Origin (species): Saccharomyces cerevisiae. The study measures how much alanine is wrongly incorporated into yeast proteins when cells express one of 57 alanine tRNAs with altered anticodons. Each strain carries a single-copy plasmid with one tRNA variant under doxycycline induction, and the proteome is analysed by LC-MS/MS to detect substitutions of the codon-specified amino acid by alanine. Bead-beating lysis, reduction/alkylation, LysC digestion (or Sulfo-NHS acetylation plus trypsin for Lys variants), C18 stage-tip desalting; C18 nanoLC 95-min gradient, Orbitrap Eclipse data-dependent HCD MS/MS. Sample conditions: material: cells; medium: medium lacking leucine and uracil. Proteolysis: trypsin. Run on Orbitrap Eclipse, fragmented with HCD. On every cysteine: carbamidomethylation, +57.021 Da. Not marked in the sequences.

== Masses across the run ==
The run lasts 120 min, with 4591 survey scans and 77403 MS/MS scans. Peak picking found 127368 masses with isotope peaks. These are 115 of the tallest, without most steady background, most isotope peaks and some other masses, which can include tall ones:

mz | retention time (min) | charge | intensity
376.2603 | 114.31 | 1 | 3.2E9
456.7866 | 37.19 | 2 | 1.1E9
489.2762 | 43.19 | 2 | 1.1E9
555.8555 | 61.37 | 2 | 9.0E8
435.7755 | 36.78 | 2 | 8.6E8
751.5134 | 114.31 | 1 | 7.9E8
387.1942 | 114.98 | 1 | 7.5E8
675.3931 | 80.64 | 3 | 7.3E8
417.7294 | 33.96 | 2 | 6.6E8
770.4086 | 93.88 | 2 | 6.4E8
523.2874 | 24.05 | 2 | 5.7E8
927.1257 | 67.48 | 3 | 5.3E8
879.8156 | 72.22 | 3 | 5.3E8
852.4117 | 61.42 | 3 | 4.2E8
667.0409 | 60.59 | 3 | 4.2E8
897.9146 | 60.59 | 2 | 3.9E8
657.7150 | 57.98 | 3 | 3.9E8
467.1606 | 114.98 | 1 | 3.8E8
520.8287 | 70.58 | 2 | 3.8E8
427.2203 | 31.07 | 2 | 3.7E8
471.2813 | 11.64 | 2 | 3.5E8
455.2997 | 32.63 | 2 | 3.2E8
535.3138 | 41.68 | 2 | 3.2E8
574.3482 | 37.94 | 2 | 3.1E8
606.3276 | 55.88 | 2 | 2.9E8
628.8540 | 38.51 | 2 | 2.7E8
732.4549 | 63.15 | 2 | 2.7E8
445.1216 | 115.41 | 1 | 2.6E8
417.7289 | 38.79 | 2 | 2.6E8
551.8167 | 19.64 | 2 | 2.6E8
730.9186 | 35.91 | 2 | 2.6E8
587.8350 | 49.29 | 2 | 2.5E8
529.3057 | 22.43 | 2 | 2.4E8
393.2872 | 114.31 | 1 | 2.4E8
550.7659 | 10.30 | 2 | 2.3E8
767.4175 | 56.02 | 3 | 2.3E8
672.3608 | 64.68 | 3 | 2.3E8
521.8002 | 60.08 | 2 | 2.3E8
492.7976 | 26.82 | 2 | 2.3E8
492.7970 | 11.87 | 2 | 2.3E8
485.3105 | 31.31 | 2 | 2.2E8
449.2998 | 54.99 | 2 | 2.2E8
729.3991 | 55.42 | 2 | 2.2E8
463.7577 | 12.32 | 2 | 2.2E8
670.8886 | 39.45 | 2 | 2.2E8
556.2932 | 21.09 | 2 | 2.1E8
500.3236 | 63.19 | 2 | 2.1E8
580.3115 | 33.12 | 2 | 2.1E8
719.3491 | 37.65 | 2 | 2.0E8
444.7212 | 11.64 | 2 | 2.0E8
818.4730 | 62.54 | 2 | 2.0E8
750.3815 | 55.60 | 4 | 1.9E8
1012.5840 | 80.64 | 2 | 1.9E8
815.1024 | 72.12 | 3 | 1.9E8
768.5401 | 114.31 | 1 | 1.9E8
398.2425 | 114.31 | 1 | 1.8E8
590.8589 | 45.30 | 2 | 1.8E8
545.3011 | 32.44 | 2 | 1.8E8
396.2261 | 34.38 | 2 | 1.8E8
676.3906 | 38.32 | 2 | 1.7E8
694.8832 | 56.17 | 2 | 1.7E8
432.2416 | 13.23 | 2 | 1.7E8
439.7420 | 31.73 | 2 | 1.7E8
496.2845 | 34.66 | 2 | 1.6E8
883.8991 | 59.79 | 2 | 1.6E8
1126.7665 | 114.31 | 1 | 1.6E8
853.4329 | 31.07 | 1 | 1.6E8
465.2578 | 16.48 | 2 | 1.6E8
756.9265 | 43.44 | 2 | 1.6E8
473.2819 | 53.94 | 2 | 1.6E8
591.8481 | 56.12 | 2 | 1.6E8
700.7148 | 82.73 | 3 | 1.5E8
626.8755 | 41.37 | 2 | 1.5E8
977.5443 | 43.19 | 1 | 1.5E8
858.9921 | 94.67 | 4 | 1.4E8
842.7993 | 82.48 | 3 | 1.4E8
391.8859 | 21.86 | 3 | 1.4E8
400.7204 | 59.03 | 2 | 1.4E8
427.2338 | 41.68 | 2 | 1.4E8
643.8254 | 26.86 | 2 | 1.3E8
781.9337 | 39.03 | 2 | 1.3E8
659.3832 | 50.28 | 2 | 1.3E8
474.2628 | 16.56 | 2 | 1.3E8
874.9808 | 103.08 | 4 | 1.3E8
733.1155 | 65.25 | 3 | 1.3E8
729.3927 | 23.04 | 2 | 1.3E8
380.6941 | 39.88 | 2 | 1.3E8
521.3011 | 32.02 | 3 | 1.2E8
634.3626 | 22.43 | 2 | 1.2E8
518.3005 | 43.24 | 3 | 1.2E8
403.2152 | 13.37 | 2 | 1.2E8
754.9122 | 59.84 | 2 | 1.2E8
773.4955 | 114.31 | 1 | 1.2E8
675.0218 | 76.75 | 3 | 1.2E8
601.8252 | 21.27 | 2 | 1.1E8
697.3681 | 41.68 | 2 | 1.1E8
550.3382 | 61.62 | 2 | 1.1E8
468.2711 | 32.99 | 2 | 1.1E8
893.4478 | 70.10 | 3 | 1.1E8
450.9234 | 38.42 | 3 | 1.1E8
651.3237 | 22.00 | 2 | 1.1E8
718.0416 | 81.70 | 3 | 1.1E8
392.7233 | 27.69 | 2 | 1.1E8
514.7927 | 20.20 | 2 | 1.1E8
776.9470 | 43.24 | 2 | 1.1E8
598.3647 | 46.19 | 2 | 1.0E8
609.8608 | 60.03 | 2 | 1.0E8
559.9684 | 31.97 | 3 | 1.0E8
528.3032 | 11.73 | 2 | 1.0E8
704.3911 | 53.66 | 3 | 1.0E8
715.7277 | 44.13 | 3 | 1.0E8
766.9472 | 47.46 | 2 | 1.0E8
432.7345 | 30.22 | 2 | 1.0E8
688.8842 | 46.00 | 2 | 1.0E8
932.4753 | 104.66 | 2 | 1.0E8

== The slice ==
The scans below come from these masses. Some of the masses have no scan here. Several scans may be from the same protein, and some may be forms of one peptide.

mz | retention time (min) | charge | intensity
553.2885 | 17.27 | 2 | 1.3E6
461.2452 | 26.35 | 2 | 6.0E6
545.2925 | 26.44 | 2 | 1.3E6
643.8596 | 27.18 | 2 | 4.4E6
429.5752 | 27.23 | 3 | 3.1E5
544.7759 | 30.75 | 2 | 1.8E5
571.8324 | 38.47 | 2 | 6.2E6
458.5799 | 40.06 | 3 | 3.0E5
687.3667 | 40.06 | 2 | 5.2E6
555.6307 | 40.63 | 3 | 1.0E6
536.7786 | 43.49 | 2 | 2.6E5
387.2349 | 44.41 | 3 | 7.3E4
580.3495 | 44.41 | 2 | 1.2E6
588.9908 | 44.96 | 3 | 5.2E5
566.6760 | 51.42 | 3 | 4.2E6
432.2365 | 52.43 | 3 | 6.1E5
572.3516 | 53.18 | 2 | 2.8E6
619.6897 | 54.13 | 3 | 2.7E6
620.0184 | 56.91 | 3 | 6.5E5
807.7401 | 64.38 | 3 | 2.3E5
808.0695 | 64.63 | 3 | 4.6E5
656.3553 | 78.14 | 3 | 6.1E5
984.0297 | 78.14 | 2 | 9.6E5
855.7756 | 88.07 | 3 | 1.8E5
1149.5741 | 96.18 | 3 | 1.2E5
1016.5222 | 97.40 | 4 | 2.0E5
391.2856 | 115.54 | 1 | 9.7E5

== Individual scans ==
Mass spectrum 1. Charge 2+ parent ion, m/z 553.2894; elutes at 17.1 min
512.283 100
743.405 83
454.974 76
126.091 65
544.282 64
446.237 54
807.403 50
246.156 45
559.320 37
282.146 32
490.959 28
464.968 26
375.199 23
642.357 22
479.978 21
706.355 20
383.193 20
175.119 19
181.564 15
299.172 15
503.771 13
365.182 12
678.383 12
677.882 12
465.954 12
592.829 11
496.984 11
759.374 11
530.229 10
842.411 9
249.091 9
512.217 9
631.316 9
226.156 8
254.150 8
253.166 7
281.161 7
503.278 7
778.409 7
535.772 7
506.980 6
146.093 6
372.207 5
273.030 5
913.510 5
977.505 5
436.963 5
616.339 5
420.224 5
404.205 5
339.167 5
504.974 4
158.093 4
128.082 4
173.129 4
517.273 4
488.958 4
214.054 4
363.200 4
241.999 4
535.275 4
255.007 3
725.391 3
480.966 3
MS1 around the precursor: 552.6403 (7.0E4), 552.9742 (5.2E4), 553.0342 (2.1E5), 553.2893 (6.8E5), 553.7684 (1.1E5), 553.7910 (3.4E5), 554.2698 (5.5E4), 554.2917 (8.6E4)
Interpretation: QK[Acetyl]TM[Oxidation]IAEAR
Est. probability: 99%
What each peak is: y1 175.12, y2 246.16, y3 375.20, y4 446.24, y5 559.32, y6 706.36, y7 807.40, y7²⁺ 404.21, y8 977.51, b2 299.17, y1-NH3 158.09, y6-CH4SO 642.36, y7-CH4SO 743.41, y7-CH4SO²⁺ 372.21, y8-CH4SO 913.51, b2-H2O 281.16, b2-NH3 282.15, b3-NH3 383.19, b4-NH3 530.23, b7-H2O 842.41, parent-H2O²⁺ 544.28, imm K(ac)-NH3 126.09

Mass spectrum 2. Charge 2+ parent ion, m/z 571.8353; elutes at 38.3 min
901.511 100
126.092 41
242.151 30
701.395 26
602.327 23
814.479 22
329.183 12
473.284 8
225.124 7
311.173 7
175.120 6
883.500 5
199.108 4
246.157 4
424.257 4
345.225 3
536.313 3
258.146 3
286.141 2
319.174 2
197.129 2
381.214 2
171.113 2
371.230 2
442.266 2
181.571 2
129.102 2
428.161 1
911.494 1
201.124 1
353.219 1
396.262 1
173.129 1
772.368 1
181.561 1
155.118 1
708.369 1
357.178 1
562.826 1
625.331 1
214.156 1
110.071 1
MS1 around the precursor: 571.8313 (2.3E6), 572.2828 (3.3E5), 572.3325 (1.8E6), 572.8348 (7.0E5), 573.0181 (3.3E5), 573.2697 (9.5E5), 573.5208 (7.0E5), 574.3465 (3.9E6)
Interpretation: AK[Acetyl]SLVEQVAR
Est. probability: 99%
What each peak is: y1 175.12, y2 246.16, y3 345.23, y4 473.28, y5 602.33, y6 701.40, y7 814.48, y8 901.51, y9²⁺ 536.31, b2 242.15, b3 329.18, b4 442.27, y8-H2O 883.50, b2-NH3 225.12, b3-H2O 311.17, b4-H2O 424.26, a2 214.16, parent-H2O²⁺ 562.83, internal-VA 171.11, internal-SL-CO 173.13, internal-SL 201.12, internal-K[Acetyl]S 258.15, internal-K[Acetyl]SL-H2O 353.22, internal-VEQ 357.18, internal-K[Acetyl]SL 371.23, imm K(ac)-NH3 126.09

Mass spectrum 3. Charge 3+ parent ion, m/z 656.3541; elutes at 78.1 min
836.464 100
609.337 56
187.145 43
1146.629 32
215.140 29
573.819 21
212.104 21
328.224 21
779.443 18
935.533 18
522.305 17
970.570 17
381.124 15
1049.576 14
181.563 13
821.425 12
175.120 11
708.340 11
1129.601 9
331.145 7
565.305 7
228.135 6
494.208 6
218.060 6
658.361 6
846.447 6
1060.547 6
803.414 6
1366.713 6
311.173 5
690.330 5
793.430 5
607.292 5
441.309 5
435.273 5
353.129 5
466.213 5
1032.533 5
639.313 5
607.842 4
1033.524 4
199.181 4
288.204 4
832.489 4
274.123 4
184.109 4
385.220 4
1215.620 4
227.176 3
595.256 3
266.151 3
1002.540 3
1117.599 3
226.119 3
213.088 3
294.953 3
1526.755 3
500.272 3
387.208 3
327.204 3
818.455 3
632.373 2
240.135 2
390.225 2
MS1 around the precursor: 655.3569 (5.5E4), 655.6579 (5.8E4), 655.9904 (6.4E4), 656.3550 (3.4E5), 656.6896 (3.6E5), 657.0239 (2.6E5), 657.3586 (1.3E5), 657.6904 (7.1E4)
Interpretation: TLLICGYPNVGK[Acetyl]SSFLR
Est. probability: 99%
What each peak is: y1 175.12, y2 288.20, y3 435.27, y4 522.31, y5 609.34, y6 779.44, y6²⁺ 390.23, y7 836.46, y8 935.53, y9 1049.58, y10 1146.63, y10²⁺ 573.82, y12 1366.71, y13 1526.76, b2 215.14, b3 328.22, b4 441.31, b6 658.36, b7 821.43, y7-H2O 818.46, y10-NH3 1129.60, y10-NH3²⁺ 565.31, b7-H2O 803.41, a2 187.15, a7 793.43, internal-PN-CO 184.11, internal-LL-CO 199.18, internal-PN 212.10, internal-CG 218.06, internal-LL 227.18, internal-GK[Acetyl] 228.14, internal-IC 274.12, internal-PNV 311.17, internal-VGK[Acetyl] 327.20, internal-ICG 331.15, internal-CGY 381.12, internal-LIC 387.21, internal-ICGY 494.21

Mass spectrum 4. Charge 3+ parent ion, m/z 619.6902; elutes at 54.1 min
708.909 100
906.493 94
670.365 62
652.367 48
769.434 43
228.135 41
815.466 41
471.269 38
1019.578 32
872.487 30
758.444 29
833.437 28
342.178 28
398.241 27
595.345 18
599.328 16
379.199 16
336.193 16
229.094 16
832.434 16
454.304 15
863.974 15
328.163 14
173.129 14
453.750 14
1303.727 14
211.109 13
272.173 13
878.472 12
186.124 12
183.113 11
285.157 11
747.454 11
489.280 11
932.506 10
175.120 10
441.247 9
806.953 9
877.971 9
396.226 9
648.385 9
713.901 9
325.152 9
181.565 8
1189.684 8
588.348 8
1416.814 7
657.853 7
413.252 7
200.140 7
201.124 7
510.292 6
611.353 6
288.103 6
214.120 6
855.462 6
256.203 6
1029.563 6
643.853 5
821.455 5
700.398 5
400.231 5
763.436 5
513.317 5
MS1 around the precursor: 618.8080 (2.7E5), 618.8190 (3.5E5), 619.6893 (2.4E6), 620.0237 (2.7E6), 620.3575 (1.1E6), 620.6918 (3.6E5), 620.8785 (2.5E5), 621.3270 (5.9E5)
Interpretation: INNVLNK[Acetyl]IHVAQPQAR
Est. probability: 99%
What each peak is: y1 175.12, y4 471.27, y5 599.33, y6 670.37, y7 769.43, y8 906.49, y8²⁺ 453.75, y9 1019.58, y9²⁺ 510.29, y10 1189.68, y10²⁺ 595.35, y11 1303.73, y11²⁺ 652.37, y12 1416.81, y12²⁺ 708.91, y13²⁺ 758.44, y14²⁺ 815.47, y15²⁺ 872.49, b2 228.14, b3 342.18, b4 441.25, y11-NH3²⁺ 643.85, y12-NH3²⁺ 700.40, y14-NH3²⁺ 806.95, y15-NH3²⁺ 863.97, b2-NH3 211.11, b3-NH3 325.15, b7-NH3 821.46, a2 200.14, a4 413.25, internal-NV-CO 186.12, internal-NV 214.12, internal-NN 229.09, internal-NK[Acetyl] 285.16, internal-NNV 328.16, internal-VAQP 396.23, internal-LNK[Acetyl] 398.24

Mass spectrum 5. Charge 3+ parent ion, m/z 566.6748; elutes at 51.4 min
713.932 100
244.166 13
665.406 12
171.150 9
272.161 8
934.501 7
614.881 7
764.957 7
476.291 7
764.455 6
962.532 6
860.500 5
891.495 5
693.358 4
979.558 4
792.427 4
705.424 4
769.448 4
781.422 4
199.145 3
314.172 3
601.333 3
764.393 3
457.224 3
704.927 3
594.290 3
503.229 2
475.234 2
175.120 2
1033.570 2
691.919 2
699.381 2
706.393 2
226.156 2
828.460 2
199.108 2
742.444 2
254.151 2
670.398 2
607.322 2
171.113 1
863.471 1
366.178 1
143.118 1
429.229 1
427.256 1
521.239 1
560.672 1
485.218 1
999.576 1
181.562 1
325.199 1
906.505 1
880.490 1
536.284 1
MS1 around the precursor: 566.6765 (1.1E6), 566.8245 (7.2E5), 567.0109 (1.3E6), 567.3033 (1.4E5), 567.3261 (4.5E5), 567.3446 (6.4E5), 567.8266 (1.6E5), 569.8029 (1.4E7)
Interpretation: K[Acetyl]TPTVIRPGFK[Acetyl]ITR
Est. probability: 40%
What each peak is: y1 175.12, y7 860.50, y10²⁺ 614.88, y11²⁺ 665.41, y12²⁺ 713.93, y12³⁺ 476.29, y13²⁺ 764.46, b2 272.16, y8-NH3 999.58, y12-H2O²⁺ 704.93, y12-NH3²⁺ 705.42, b2-H2O 254.15, a1 143.12, a2 244.17, parent-H2O³⁺ 560.67, internal-TP-CO 171.11, internal-TP 199.11, y13²⁺ iso1 764.96

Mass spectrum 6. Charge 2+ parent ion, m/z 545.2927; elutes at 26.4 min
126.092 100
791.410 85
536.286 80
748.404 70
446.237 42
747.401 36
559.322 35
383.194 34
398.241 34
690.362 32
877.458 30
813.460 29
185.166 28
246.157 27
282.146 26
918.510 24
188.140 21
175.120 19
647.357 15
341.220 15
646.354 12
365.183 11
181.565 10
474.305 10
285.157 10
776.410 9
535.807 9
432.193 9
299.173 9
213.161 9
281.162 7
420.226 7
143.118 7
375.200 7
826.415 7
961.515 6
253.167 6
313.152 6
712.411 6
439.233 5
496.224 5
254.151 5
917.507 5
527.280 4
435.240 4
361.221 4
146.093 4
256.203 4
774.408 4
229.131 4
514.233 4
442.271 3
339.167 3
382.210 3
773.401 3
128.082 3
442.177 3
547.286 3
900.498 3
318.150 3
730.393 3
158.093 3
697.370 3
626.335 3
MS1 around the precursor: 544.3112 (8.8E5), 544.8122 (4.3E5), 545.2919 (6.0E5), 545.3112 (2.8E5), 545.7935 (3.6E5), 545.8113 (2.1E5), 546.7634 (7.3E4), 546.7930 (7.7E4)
Against scan 1, the neutral mass is about 15.99 Da lighter. Recurring here: scan 1's b2, y1, y2, y3, y4 and y5. Shifted by that mass: scan 1's y6 to 690.36, y7 to 791.41, y8 to 961.52.
Interpretation: QK[Acetyl]TMIAEAR
Est. probability: 99%
What each peak is: y1 175.12, y2 246.16, y3 375.20, y4 446.24, y5 559.32, y6 690.36, y7 791.41, y8 961.52, b2 299.17, y1-NH3 158.09, y2-NH3 229.13, y7-H2O 773.40, b2-H2O 281.16, b2-NH3 282.15, b3-H2O 382.21, b3-NH3 383.19, b4-NH3 514.23, b5-H2O 626.34, b6-H2O 697.37, b7-H2O 826.42, parent-H2O²⁺ 536.29, imm K(ac)-NH3 126.09, imm K(ac) 143.12

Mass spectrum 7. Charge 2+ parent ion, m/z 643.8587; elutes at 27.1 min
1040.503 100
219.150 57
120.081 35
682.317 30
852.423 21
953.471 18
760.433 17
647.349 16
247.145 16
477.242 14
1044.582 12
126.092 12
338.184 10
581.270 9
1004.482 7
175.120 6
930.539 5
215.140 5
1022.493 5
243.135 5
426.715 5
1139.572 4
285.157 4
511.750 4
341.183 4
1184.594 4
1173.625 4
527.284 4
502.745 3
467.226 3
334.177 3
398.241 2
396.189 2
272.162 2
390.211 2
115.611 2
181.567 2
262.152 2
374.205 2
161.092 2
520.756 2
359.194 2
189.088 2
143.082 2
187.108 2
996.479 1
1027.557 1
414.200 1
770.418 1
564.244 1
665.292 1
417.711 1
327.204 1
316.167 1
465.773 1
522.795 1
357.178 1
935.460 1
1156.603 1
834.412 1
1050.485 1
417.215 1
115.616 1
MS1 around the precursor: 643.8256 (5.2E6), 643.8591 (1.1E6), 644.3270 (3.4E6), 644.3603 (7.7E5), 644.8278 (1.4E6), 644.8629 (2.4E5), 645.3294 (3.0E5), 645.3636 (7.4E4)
Interpretation: IENK[Acetyl]LK[Acetyl]SQSR
Est. probability: 90%
What each peak is: y1 175.12, y2 262.15, y3 390.21, y4 477.24, y5 647.35, y6 760.43, y7 930.54, y7²⁺ 465.77, y8 1044.58, y8²⁺ 522.80, y9 1173.63, b2 243.14, b3 357.18, b4 527.28, y8-NH3 1027.56, y9-NH3 1156.60, a2 215.14, internal-ENK[Acetyl]-H2O 396.19, internal-NK[Acetyl]L 398.24, internal-ENK[Acetyl] 414.20, imm K(ac)-NH3 126.09

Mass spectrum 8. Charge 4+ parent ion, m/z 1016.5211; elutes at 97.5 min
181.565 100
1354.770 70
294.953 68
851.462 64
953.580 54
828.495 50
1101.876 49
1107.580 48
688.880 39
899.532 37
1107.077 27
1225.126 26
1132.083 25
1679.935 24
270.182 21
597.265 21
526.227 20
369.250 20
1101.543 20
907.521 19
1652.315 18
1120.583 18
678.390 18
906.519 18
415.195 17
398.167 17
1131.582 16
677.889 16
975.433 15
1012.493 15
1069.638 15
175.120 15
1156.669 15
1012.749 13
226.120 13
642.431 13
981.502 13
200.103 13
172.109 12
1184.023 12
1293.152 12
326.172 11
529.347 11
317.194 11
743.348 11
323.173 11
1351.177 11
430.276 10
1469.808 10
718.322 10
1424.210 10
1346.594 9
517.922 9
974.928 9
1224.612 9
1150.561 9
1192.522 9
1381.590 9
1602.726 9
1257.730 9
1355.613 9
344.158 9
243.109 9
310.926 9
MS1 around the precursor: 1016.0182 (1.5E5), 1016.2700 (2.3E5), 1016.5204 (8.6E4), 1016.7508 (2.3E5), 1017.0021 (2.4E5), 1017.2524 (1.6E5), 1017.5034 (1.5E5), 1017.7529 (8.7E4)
Interpretation: unidentified

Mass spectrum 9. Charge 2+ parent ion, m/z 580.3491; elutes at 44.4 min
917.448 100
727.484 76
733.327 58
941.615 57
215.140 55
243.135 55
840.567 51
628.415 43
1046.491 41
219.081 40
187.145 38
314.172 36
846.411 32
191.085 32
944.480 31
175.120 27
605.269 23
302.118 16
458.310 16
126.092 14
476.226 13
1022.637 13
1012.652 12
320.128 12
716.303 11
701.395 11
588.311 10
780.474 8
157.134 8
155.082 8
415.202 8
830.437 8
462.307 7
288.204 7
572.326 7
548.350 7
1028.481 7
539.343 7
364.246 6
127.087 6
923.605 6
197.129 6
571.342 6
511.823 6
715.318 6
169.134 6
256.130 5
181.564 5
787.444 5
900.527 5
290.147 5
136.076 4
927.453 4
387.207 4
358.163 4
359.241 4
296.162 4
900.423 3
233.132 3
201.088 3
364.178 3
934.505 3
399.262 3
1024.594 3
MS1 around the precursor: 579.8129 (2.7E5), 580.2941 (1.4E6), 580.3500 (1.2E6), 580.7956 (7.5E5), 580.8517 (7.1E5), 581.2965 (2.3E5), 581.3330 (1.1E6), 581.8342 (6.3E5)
Interpretation: M[Oxidation]ATIVK[Acetyl]K[Acetyl]LR
Est. probability: 90%
What each peak is: y1 175.12, y2 288.20, y3 458.31, y4 628.42, y5 727.48, y5²⁺ 364.25, y6 840.57, y7 941.62, y8 1012.65, b2 219.08, b3 320.13, y7-H2O 923.61, y7-H2O²⁺ 462.31, b2-CH4SO 155.08, b3-CH4SO 256.13, b3-H2O 302.12, b4-H2O 415.20, a2 191.09, parent-CH4SO²⁺ 548.35, parent-H2O²⁺ 571.34, imm K(ac)-NH3 126.09

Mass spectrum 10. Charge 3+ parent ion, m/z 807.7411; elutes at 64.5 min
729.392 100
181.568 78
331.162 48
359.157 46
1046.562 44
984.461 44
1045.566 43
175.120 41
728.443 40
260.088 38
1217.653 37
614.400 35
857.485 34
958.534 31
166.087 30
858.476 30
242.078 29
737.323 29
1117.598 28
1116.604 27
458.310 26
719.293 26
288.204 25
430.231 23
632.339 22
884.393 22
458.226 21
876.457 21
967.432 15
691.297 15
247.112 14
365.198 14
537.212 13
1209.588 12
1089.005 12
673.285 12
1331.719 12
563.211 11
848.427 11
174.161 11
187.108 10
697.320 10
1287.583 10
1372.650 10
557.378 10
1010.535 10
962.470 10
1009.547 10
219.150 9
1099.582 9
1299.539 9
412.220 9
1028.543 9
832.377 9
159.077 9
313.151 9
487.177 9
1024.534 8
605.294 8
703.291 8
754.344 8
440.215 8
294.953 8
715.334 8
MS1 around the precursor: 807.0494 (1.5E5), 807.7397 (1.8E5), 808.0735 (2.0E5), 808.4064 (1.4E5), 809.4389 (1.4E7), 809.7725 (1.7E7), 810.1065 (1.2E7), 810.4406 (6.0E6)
Interpretation: GSDVVFGDQDALTASTENGVK[Acetyl]LR
Est. probability: 99%
What each peak is: y1 175.12, y2 288.20, y3 458.31, y4 557.38, y5 614.40, y6 728.44, y7 857.49, y8 958.53, y9 1045.57, y10 1116.60, y11 1217.65, b3 260.09, b4 359.16, b5 458.23, b6 605.29, y9-NH3 1028.54, y10-NH3 1099.58, b3-H2O 242.08, b5-H2O 440.22, b13-H2O 1287.58, a4 331.16, a5 430.23, y9 iso1 1046.56, y10 iso1 1117.60

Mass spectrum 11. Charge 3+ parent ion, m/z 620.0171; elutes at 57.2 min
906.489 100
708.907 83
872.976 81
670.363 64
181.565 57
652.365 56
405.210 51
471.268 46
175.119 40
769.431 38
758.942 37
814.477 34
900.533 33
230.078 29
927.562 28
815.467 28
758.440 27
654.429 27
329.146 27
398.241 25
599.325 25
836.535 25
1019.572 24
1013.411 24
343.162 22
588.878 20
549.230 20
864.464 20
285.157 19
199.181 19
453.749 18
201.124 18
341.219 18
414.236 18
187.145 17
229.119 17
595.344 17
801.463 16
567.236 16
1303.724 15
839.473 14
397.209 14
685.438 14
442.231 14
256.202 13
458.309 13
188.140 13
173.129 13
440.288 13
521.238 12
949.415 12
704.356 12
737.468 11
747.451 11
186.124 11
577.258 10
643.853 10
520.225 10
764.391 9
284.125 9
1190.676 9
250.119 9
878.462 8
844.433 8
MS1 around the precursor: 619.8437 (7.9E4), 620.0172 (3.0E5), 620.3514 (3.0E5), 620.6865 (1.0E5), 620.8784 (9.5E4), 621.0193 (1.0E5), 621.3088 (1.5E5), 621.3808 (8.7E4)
Relative to scan 4, the neutral mass is about 0.98 Da heavier. Shared peaks include that scan's y8²⁺, y9, y10²⁺, y11, y11²⁺, y12²⁺, y13²⁺ and y14²⁺. Shifted by that mass, divided by the ion's charge: that scan's b2 to 229.12, b3 to 343.16, b4 to 442.23, y15²⁺ to 872.98.
Interpretation: IN[Deamidated]NVLNK[Acetyl]IHVAQPQAR
Est. probability: 90%
What each peak is: y1 175.12, y4 471.27, y5 599.33, y6 670.36, y7 769.43, y8 906.49, y8²⁺ 453.75, y9 1019.57, y10²⁺ 595.34, y11 1303.72, y11²⁺ 652.37, y12²⁺ 708.91, y13²⁺ 758.44, y14²⁺ 815.47, y15²⁺ 872.98, b2 229.12, b3 343.16, b4 442.23, y11-NH3²⁺ 643.85, y15-NH3²⁺ 864.46, a2 201.12, a4 414.24, internal-N[Deamidated]N 230.08, internal-NK[Acetyl] 285.16, internal-N[Deamidated]NV 329.15, internal-LNK[Acetyl] 398.24, y13²⁺ iso1 758.94

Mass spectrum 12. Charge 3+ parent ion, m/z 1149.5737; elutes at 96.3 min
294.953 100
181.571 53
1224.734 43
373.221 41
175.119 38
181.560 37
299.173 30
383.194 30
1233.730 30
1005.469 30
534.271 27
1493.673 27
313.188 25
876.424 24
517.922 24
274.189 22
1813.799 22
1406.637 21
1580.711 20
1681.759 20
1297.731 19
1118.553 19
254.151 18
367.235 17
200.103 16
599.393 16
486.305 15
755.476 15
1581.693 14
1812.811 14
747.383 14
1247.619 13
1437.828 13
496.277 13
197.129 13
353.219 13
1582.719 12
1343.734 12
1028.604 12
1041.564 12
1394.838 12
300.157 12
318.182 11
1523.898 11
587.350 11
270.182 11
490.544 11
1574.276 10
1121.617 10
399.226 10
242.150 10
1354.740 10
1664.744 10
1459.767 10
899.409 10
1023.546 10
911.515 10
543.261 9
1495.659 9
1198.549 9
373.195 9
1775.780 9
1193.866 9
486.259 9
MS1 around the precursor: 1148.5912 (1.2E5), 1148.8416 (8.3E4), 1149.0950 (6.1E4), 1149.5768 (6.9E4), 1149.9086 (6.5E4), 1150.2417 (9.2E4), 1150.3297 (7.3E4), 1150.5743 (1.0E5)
Interpretation: AQLLESVK[Acetyl]EVPGVEIMTSSCQLEENVMEVR
Est. probability: 99%
What each peak is: y1 175.12, y2 274.19, y4 534.27, y6 747.38, y7 876.42, y8 1005.47, y9 1118.55, y11 1406.64, y12 1493.67, y13 1580.71, y14 1681.76, y15 1812.81, b2 200.10, b3 313.19, b8 911.52, y14-NH3 1664.74, b9-NH3 1023.55, b10-H2O 1121.62, internal-VPG 254.15, internal-VPGV 353.22, internal-EVPG 383.19, internal-VK[Acetyl]E 399.23, internal-ESVK[Acetyl] 486.26, internal-K[Acetyl]EVP 496.28, y15 iso1 1813.80

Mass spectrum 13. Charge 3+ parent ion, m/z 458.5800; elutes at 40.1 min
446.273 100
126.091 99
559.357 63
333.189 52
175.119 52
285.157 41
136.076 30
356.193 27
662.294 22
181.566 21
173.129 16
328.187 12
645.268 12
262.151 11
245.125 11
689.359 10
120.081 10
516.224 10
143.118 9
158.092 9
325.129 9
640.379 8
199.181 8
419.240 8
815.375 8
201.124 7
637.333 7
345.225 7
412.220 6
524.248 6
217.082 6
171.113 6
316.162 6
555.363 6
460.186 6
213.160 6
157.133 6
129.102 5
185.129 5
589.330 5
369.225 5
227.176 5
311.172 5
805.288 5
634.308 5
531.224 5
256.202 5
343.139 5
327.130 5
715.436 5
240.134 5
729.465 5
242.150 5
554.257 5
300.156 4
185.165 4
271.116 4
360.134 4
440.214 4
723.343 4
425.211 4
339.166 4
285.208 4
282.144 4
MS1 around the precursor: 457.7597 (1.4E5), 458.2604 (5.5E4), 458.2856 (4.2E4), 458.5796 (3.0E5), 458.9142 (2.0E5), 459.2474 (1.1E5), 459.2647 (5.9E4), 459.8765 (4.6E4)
Interpretation: NK[Acetyl]ACEK[Acetyl]LLASR
Est. probability: 80%
What each peak is: y1 175.12, y2 262.15, y3 333.19, y4 446.27, y5 559.36, y6 729.47, b2 285.16, b3 356.19, b4 516.22, b5 645.27, b6 815.38, y1-NH3 158.09, y2-NH3 245.13, y3-NH3 316.16, b3-NH3 339.17, internal-LA-CO 157.13, internal-LA 185.13, internal-LL-CO 199.18, internal-LL 227.18, internal-K[Acetyl]A 242.15, internal-EK[Acetyl]-H2O 282.14, internal-EK[Acetyl] 300.16, internal-CEK[Acetyl] 460.19, internal-K[Acetyl]ACE 531.22, imm K(ac)-NH3 126.09, imm K(ac) 143.12

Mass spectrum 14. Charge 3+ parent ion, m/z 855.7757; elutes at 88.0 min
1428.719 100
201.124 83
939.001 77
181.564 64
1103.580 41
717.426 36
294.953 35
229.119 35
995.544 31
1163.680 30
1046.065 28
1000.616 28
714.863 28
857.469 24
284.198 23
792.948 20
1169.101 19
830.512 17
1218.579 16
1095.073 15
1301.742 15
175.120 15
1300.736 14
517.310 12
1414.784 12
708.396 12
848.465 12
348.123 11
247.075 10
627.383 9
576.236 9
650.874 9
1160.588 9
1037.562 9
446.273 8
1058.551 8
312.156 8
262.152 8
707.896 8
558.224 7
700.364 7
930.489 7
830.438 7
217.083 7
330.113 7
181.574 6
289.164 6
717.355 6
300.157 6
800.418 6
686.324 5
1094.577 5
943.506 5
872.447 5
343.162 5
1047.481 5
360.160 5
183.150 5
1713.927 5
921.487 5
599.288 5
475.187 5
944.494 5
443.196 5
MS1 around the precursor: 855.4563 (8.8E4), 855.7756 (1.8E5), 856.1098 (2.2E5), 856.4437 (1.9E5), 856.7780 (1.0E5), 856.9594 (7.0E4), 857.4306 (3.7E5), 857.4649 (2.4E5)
Interpretation: DLMDTLYEK[Acetyl]NHYK[Acetyl]ISLAAISR
Est. probability: 90%
What each peak is: y1 175.12, y2 262.15, y4 446.27, y5 517.31, y7 717.43, y8 830.51, y9 1000.62, y10 1163.68, y11 1300.74, y11²⁺ 650.87, y12 1414.78, y12²⁺ 707.90, y13²⁺ 792.95, y14 1713.93, y14²⁺ 857.47, y15²⁺ 939.00, y16²⁺ 995.54, y17²⁺ 1046.07, y18²⁺ 1103.58, y19²⁺ 1169.10, b2 229.12, b3 360.16, b4 475.19, b5 576.24, y14-H2O²⁺ 848.47, y15-NH3²⁺ 930.49, y17-NH3²⁺ 1037.56, y18-H2O²⁺ 1094.58, y18-NH3²⁺ 1095.07, y19-NH3²⁺ 1160.59, b5-H2O 558.22, a2 201.12, internal-DT 217.08, internal-MD 247.08, internal-K[Acetyl]I 284.20, internal-EK[Acetyl] 300.16, internal-MDT-H2O 330.11, internal-MDT 348.12, y12²⁺ iso1 708.40, y11 iso1 1301.74

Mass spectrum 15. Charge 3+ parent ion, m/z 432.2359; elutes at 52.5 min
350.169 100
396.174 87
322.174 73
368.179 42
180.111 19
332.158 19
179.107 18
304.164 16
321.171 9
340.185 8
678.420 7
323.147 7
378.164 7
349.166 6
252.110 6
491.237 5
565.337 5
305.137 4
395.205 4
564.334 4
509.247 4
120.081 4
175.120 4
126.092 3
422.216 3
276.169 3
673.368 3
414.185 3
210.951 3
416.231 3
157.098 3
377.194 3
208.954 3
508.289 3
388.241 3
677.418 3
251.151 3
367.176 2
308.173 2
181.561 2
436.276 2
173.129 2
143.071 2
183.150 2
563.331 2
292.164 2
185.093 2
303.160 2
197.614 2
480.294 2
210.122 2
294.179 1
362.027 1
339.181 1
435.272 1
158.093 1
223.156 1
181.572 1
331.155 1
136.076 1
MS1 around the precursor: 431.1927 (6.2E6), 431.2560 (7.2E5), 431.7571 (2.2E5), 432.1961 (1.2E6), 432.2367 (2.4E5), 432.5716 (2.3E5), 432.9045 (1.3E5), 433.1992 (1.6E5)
Interpretation: HNAVSLSK[Acetyl]HLF
Est. probability: 70%
What each peak is: y3 416.23, y5 673.37, b2 252.11, b3 323.15, b4 422.22, b5 509.25, b3-H2O 305.14, b5-H2O 491.24, b6-NH3²⁺ 303.16, imm F 120.08, imm K(ac)-NH3 126.09

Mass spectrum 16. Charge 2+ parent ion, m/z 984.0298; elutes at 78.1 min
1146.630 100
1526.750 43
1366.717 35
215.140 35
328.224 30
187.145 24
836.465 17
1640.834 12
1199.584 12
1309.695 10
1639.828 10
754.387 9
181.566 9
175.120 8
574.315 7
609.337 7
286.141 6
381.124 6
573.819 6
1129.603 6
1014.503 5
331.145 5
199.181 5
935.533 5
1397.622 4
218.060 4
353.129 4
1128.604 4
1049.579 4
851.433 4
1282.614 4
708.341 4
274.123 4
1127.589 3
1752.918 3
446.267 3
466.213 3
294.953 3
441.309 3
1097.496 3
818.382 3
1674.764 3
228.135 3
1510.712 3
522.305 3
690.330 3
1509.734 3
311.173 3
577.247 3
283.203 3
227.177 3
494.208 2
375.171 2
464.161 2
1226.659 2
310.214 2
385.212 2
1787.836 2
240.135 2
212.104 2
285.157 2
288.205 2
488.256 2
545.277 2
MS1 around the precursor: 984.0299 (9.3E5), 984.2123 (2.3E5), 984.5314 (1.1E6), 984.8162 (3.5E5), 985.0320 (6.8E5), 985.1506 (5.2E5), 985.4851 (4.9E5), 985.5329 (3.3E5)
Same neutral mass as scan 3, at another charge and at about the same time. Recurring here: that scan's y5, y7, y8, y9, y10, y10²⁺, y12 and y13.
Interpretation: TLLICGYPNVGK[Acetyl]SSFLR
Est. probability: 99%
What each peak is: y1 175.12, y2 288.21, y4 522.31, y5 609.34, y7 836.47, y8 935.53, y9 1049.58, y10 1146.63, y10²⁺ 573.82, y11 1309.70, y12 1366.72, y13 1526.75, y14 1639.83, y15 1752.92, b2 215.14, b3 328.22, b4 441.31, y10-NH3 1129.60, y13-NH3 1509.73, b3-H2O 310.21, b9-H2O 1014.50, a2 187.15, internal-LL-CO 199.18, internal-PN 212.10, internal-CG 218.06, internal-LL 227.18, internal-GK[Acetyl] 228.14, internal-IC 274.12, internal-PNV 311.17, internal-ICG 331.15, internal-CGY 381.12, internal-ICGY 494.21, y14 iso1 1640.83

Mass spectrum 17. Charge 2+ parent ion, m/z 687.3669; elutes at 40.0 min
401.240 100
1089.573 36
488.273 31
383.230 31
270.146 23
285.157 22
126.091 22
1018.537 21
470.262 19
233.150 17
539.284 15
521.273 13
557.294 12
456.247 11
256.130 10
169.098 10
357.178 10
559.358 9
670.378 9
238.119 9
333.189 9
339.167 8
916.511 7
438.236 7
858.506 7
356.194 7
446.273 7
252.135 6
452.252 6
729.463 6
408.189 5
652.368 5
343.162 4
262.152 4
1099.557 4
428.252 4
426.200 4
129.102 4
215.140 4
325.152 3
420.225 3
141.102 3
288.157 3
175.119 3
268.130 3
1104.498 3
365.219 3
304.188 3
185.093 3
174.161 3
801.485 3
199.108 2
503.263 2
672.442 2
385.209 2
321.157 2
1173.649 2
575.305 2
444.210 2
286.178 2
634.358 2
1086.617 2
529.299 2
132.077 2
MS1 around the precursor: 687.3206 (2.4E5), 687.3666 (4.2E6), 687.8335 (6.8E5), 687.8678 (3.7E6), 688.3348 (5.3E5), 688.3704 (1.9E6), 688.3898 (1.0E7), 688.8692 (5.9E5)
Interpretation: NK[Acetyl]ACEK[Acetyl]LLASR
Est. probability: 90%
What each peak is: y1 175.12, y2 262.15, y3 333.19, y4 446.27, y5 559.36, y6 729.46, y7 858.51, y8 1018.54, y9 1089.57, b2 285.16, b3 356.19, b6²⁺ 408.19, b8²⁺ 521.27, b2-NH3 268.13, b3-NH3 339.17, imm K(ac)-NH3 126.09

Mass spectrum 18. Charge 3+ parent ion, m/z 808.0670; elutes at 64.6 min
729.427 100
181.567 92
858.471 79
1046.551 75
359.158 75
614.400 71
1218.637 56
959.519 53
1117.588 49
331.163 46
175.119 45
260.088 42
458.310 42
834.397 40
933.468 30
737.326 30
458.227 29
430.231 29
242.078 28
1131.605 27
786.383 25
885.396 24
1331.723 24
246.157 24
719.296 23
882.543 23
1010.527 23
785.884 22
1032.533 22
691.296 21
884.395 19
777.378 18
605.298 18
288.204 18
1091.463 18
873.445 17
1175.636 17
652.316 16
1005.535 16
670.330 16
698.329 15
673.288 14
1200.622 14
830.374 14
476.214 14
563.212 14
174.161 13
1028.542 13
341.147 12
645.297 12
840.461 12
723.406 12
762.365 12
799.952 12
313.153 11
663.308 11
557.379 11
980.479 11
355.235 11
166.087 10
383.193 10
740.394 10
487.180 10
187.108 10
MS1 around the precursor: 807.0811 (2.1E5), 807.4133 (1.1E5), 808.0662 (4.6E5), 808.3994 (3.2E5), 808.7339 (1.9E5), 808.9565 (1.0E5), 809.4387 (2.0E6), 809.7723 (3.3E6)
Against scan 10, this peptide measures about 0.98 Da heavier. Shared peaks include scan 10's b3, b4, b5, b6, y1 and y2. Shifted by that mass: that scan's y6 to 729.43, y7 to 858.47, y8 to 959.52, y9 to 1046.55, y10 to 1117.59.
Interpretation: GSDVVFGDQDALTASTENGVK[Carbamyl]LR
Est. probability: 90%
What each peak is: y1 175.12, y2 288.20, y6 729.43, y7 858.47, y8 959.52, y9 1046.55, y10 1117.59, y11 1218.64, y12 1331.72, y19²⁺ 1032.53, b3 260.09, b4 359.16, b5 458.23, b6 605.30, b11 1091.46, y7-H2O 840.46, y9-H2O 1028.54, y11-H2O 1200.62, b3-H2O 242.08, b4-H2O 341.15, a4 331.16, a5 430.23

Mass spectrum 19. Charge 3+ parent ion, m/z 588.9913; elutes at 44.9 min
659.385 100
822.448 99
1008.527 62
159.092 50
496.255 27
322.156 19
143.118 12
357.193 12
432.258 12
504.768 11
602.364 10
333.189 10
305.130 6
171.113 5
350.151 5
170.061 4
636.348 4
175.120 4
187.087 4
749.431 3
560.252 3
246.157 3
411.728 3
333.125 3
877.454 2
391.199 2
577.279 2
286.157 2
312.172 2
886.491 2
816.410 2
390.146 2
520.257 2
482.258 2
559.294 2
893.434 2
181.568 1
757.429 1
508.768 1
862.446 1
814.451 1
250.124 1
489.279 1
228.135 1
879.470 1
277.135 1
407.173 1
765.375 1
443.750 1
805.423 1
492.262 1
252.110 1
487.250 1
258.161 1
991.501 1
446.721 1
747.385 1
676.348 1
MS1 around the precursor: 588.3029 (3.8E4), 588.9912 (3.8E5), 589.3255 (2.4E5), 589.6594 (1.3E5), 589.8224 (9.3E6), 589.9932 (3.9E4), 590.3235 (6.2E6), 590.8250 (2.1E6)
Interpretation: HNAVSLSK[Acetyl]HLFSGK[Acetyl]R
Est. probability: 30%
What each peak is: y1 175.12, y4 489.28, y5 636.35, y6 749.43, y7 886.49, y7²⁺ 443.75, y13²⁺ 757.43, y14²⁺ 814.45, b2 252.11, b8 879.47, b9²⁺ 508.77, b8-NH3 862.45, imm K(ac) 143.12

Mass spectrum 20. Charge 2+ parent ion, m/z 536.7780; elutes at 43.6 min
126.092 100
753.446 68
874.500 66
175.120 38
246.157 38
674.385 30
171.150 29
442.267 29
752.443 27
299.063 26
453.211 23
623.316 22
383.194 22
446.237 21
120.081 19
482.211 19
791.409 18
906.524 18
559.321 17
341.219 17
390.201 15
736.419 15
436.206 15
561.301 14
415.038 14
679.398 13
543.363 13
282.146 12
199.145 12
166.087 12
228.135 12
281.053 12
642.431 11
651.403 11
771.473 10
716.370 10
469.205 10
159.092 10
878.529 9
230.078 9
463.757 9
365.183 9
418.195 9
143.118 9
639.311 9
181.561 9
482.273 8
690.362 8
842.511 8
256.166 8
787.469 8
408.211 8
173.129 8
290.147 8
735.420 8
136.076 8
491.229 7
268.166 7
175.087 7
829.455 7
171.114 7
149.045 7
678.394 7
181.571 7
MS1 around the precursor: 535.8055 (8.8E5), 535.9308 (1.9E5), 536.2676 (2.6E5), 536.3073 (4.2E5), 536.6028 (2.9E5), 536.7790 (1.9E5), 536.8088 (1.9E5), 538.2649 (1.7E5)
Against scan 6, this peptide measures about 17.03 Da lighter. The peaks in common include that scan's y1, y2, y4, y5, y6 and y7. Shifted by that mass: scan 6's b2 to 282.15.
Interpretation: [Gln->pyro-Glu]-QK[Acetyl]TMIAEAR
Est. probability: 99%
What each peak is: y1 175.12, y2 246.16, y4 446.24, y5 559.32, y6 690.36, y7 791.41, b2 282.15, b3 383.19, b3-H2O 365.18, imm K(ac)-NH3 126.09, imm K(ac) 143.12

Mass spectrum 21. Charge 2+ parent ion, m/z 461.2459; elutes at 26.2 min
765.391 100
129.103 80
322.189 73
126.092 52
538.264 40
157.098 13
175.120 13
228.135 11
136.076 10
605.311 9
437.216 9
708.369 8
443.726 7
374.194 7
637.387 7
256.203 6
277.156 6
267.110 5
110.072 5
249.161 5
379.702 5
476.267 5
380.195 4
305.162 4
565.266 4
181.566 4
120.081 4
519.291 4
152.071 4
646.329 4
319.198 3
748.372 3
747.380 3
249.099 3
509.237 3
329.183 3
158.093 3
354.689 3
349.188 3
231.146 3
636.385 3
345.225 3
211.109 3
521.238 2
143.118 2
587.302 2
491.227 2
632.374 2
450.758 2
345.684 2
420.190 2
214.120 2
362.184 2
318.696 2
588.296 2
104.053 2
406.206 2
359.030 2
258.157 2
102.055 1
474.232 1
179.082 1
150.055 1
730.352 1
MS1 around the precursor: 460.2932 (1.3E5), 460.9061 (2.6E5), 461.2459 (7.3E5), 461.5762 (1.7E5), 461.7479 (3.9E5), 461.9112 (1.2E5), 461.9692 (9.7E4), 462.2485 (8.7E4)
Interpretation: GVGK[Acetyl]TDFR
Est. probability: 99%
What each peak is: y1 175.12, y2 322.19, y3 437.22, y4 538.26, y5 708.37, y5²⁺ 354.69, y6 765.39, b2 157.10, b3 214.12, y1-NH3 158.09, y2-NH3 305.16, y3-NH3 420.19, y4-NH3 521.24, y5-H2O²⁺ 345.68, y6-NH3 748.37, a2 129.10, internal-GK[Acetyl] 228.14, internal-GK[Acetyl]T 329.18, imm F 120.08, imm K(ac)-NH3 126.09, imm K(ac) 143.12

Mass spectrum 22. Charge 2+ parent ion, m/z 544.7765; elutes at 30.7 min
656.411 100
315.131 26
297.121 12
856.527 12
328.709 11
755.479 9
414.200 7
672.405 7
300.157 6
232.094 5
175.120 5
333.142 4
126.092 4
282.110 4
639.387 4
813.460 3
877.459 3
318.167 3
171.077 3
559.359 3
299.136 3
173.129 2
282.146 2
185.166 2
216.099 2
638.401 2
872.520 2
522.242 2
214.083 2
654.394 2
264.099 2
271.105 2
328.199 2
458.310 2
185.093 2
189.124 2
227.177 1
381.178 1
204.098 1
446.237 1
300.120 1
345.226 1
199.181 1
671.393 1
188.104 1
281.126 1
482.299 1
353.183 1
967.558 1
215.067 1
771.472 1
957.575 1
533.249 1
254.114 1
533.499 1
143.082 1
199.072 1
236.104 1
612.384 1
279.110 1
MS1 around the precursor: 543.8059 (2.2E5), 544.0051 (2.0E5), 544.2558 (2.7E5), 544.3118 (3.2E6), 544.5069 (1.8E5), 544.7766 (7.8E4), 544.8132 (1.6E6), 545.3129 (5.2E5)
Compared with scan 20, the neutral mass is about 16.00 Da heavier. Shared peaks include that scan's b2, y1 and y4.
Interpretation: [Gln->pyro-Glu]-QK[Acetyl]TM[Oxidation]IAEAR
Est. probability: 90%
What each peak is: y1 175.12, y4 446.24, b2 282.15, imm K(ac)-NH3 126.09

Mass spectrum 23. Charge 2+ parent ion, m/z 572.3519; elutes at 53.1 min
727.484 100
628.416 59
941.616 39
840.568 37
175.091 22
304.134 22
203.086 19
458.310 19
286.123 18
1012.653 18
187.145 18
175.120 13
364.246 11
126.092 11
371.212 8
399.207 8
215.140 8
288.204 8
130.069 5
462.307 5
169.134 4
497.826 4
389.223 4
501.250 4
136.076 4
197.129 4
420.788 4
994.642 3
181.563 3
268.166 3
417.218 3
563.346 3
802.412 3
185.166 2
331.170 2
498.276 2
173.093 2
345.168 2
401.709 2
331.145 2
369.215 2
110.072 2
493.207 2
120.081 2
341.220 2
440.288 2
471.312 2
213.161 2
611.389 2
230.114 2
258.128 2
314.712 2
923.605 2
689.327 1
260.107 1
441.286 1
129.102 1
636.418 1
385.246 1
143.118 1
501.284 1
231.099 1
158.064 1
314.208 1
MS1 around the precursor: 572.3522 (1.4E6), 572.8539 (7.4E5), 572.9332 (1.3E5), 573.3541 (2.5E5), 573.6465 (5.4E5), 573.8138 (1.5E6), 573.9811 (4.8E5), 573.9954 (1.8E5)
Relative to scan 9, this peptide measures about 15.99 Da lighter. The peaks in common include that scan's y2, y3, y4, y5, y5²⁺, y6, y7 and y8. Shifted by that mass: that scan's b2 to 203.09, b3 to 304.13.
Interpretation: MATIVK[Acetyl]K[Acetyl]LR
Est. probability: 90%
What each peak is: y1 175.12, y2 288.20, y3 458.31, y4 628.42, y4²⁺ 314.71, y5 727.48, y5²⁺ 364.25, y6 840.57, y6²⁺ 420.79, y7 941.62, y7²⁺ 471.31, y8 1012.65, b2 203.09, b3 304.13, b4 417.22, y3-NH3 441.29, y4-NH3 611.39, y7-H2O 923.61, y7-H2O²⁺ 462.31, y8-H2O 994.64, y8-H2O²⁺ 497.83, b3-H2O 286.12, b4-H2O 399.21, b5-H2O 498.28, a2 175.09, a4 389.22, parent-H2O²⁺ 563.35, internal-AT 173.09, internal-IV-CO 185.17, internal-TI-CO 187.15, internal-TI-H2O 197.13, internal-IV 213.16, internal-TI 215.14, internal-TIV 314.21, internal-K[Acetyl]K[Acetyl] 341.22, internal-ATIV 385.25, internal-VK[Acetyl]K[Acetyl] 440.29, imm K(ac)-NH3 126.09, imm K(ac) 143.12

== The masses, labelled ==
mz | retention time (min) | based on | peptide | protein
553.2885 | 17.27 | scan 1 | QK[Acetyl]TM[Oxidation]IAEAR | NOG1
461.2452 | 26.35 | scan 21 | GVGK[Acetyl]TDFR | NOG1
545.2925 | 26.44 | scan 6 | QK[Acetyl]TMIAEAR | NOG1
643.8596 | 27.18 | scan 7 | IENK[Acetyl]LK[Acetyl]SQSR | NOG1
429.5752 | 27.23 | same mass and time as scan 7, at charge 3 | IENK[Acetyl]LK[Acetyl]SQSR | NOG1
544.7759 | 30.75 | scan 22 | [Gln->pyro-Glu]-QK[Acetyl]TM[Oxidation]IAEAR | NOG1
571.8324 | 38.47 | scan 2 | AK[Acetyl]SLVEQVAR | NOG1
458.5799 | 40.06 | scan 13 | NK[Acetyl]ACEK[Acetyl]LLASR (uncertain) | NOG1, if the peptide is right
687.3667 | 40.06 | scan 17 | NK[Acetyl]ACEK[Acetyl]LLASR | NOG1
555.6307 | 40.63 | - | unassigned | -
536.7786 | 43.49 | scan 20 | [Gln->pyro-Glu]-QK[Acetyl]TMIAEAR | NOG1
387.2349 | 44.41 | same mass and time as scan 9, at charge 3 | M[Oxidation]ATIVK[Acetyl]K[Acetyl]LR | NOG1
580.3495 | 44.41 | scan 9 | M[Oxidation]ATIVK[Acetyl]K[Acetyl]LR | NOG1
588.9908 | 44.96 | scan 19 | HNAVSLSK[Acetyl]HLFSGK[Acetyl]R (only a guess) | NOG1, if the peptide is right
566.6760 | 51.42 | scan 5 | K[Acetyl]TPTVIRPGFK[Acetyl]ITR (only a guess) | NOG1, if the peptide is right
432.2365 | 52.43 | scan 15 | HNAVSLSK[Acetyl]HLF (uncertain) | NOG1, if the peptide is right
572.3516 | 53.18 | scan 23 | MATIVK[Acetyl]K[Acetyl]LR | NOG1
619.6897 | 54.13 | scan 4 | INNVLNK[Acetyl]IHVAQPQAR | NOG1
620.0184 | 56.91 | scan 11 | IN[Deamidated]NVLNK[Acetyl]IHVAQPQAR | NOG1
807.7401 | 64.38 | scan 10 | GSDVVFGDQDALTASTENGVK[Acetyl]LR | NOG1
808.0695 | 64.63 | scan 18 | GSDVVFGDQDALTASTENGVK[Carbamyl]LR | NOG1
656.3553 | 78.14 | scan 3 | TLLICGYPNVGK[Acetyl]SSFLR | NOG1
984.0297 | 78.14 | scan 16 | TLLICGYPNVGK[Acetyl]SSFLR | NOG1
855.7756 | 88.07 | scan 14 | DLMDTLYEK[Acetyl]NHYK[Acetyl]ISLAAISR | NOG1
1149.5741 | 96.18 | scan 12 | AQLLESVK[Acetyl]EVPGVEIMTSSCQLEENVMEVR | NOG1
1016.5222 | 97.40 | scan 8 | unassigned | -
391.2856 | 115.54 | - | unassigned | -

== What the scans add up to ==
- Scans 1, 2, 3, 4, 6, 7, 9, 10, 11, 12, 14, 16, 17, 18, 20, 21, 22 and 23: 11 peptides of Nucleolar GTP-binding protein 1 (NOG1, Q02892). These scans cover residues 80-110, 136-144, 169-185, 303-369, 500-508, 562-584 and 640-647 of its 647 residues. Scans 5, 13, 15 and 19 may belong here too.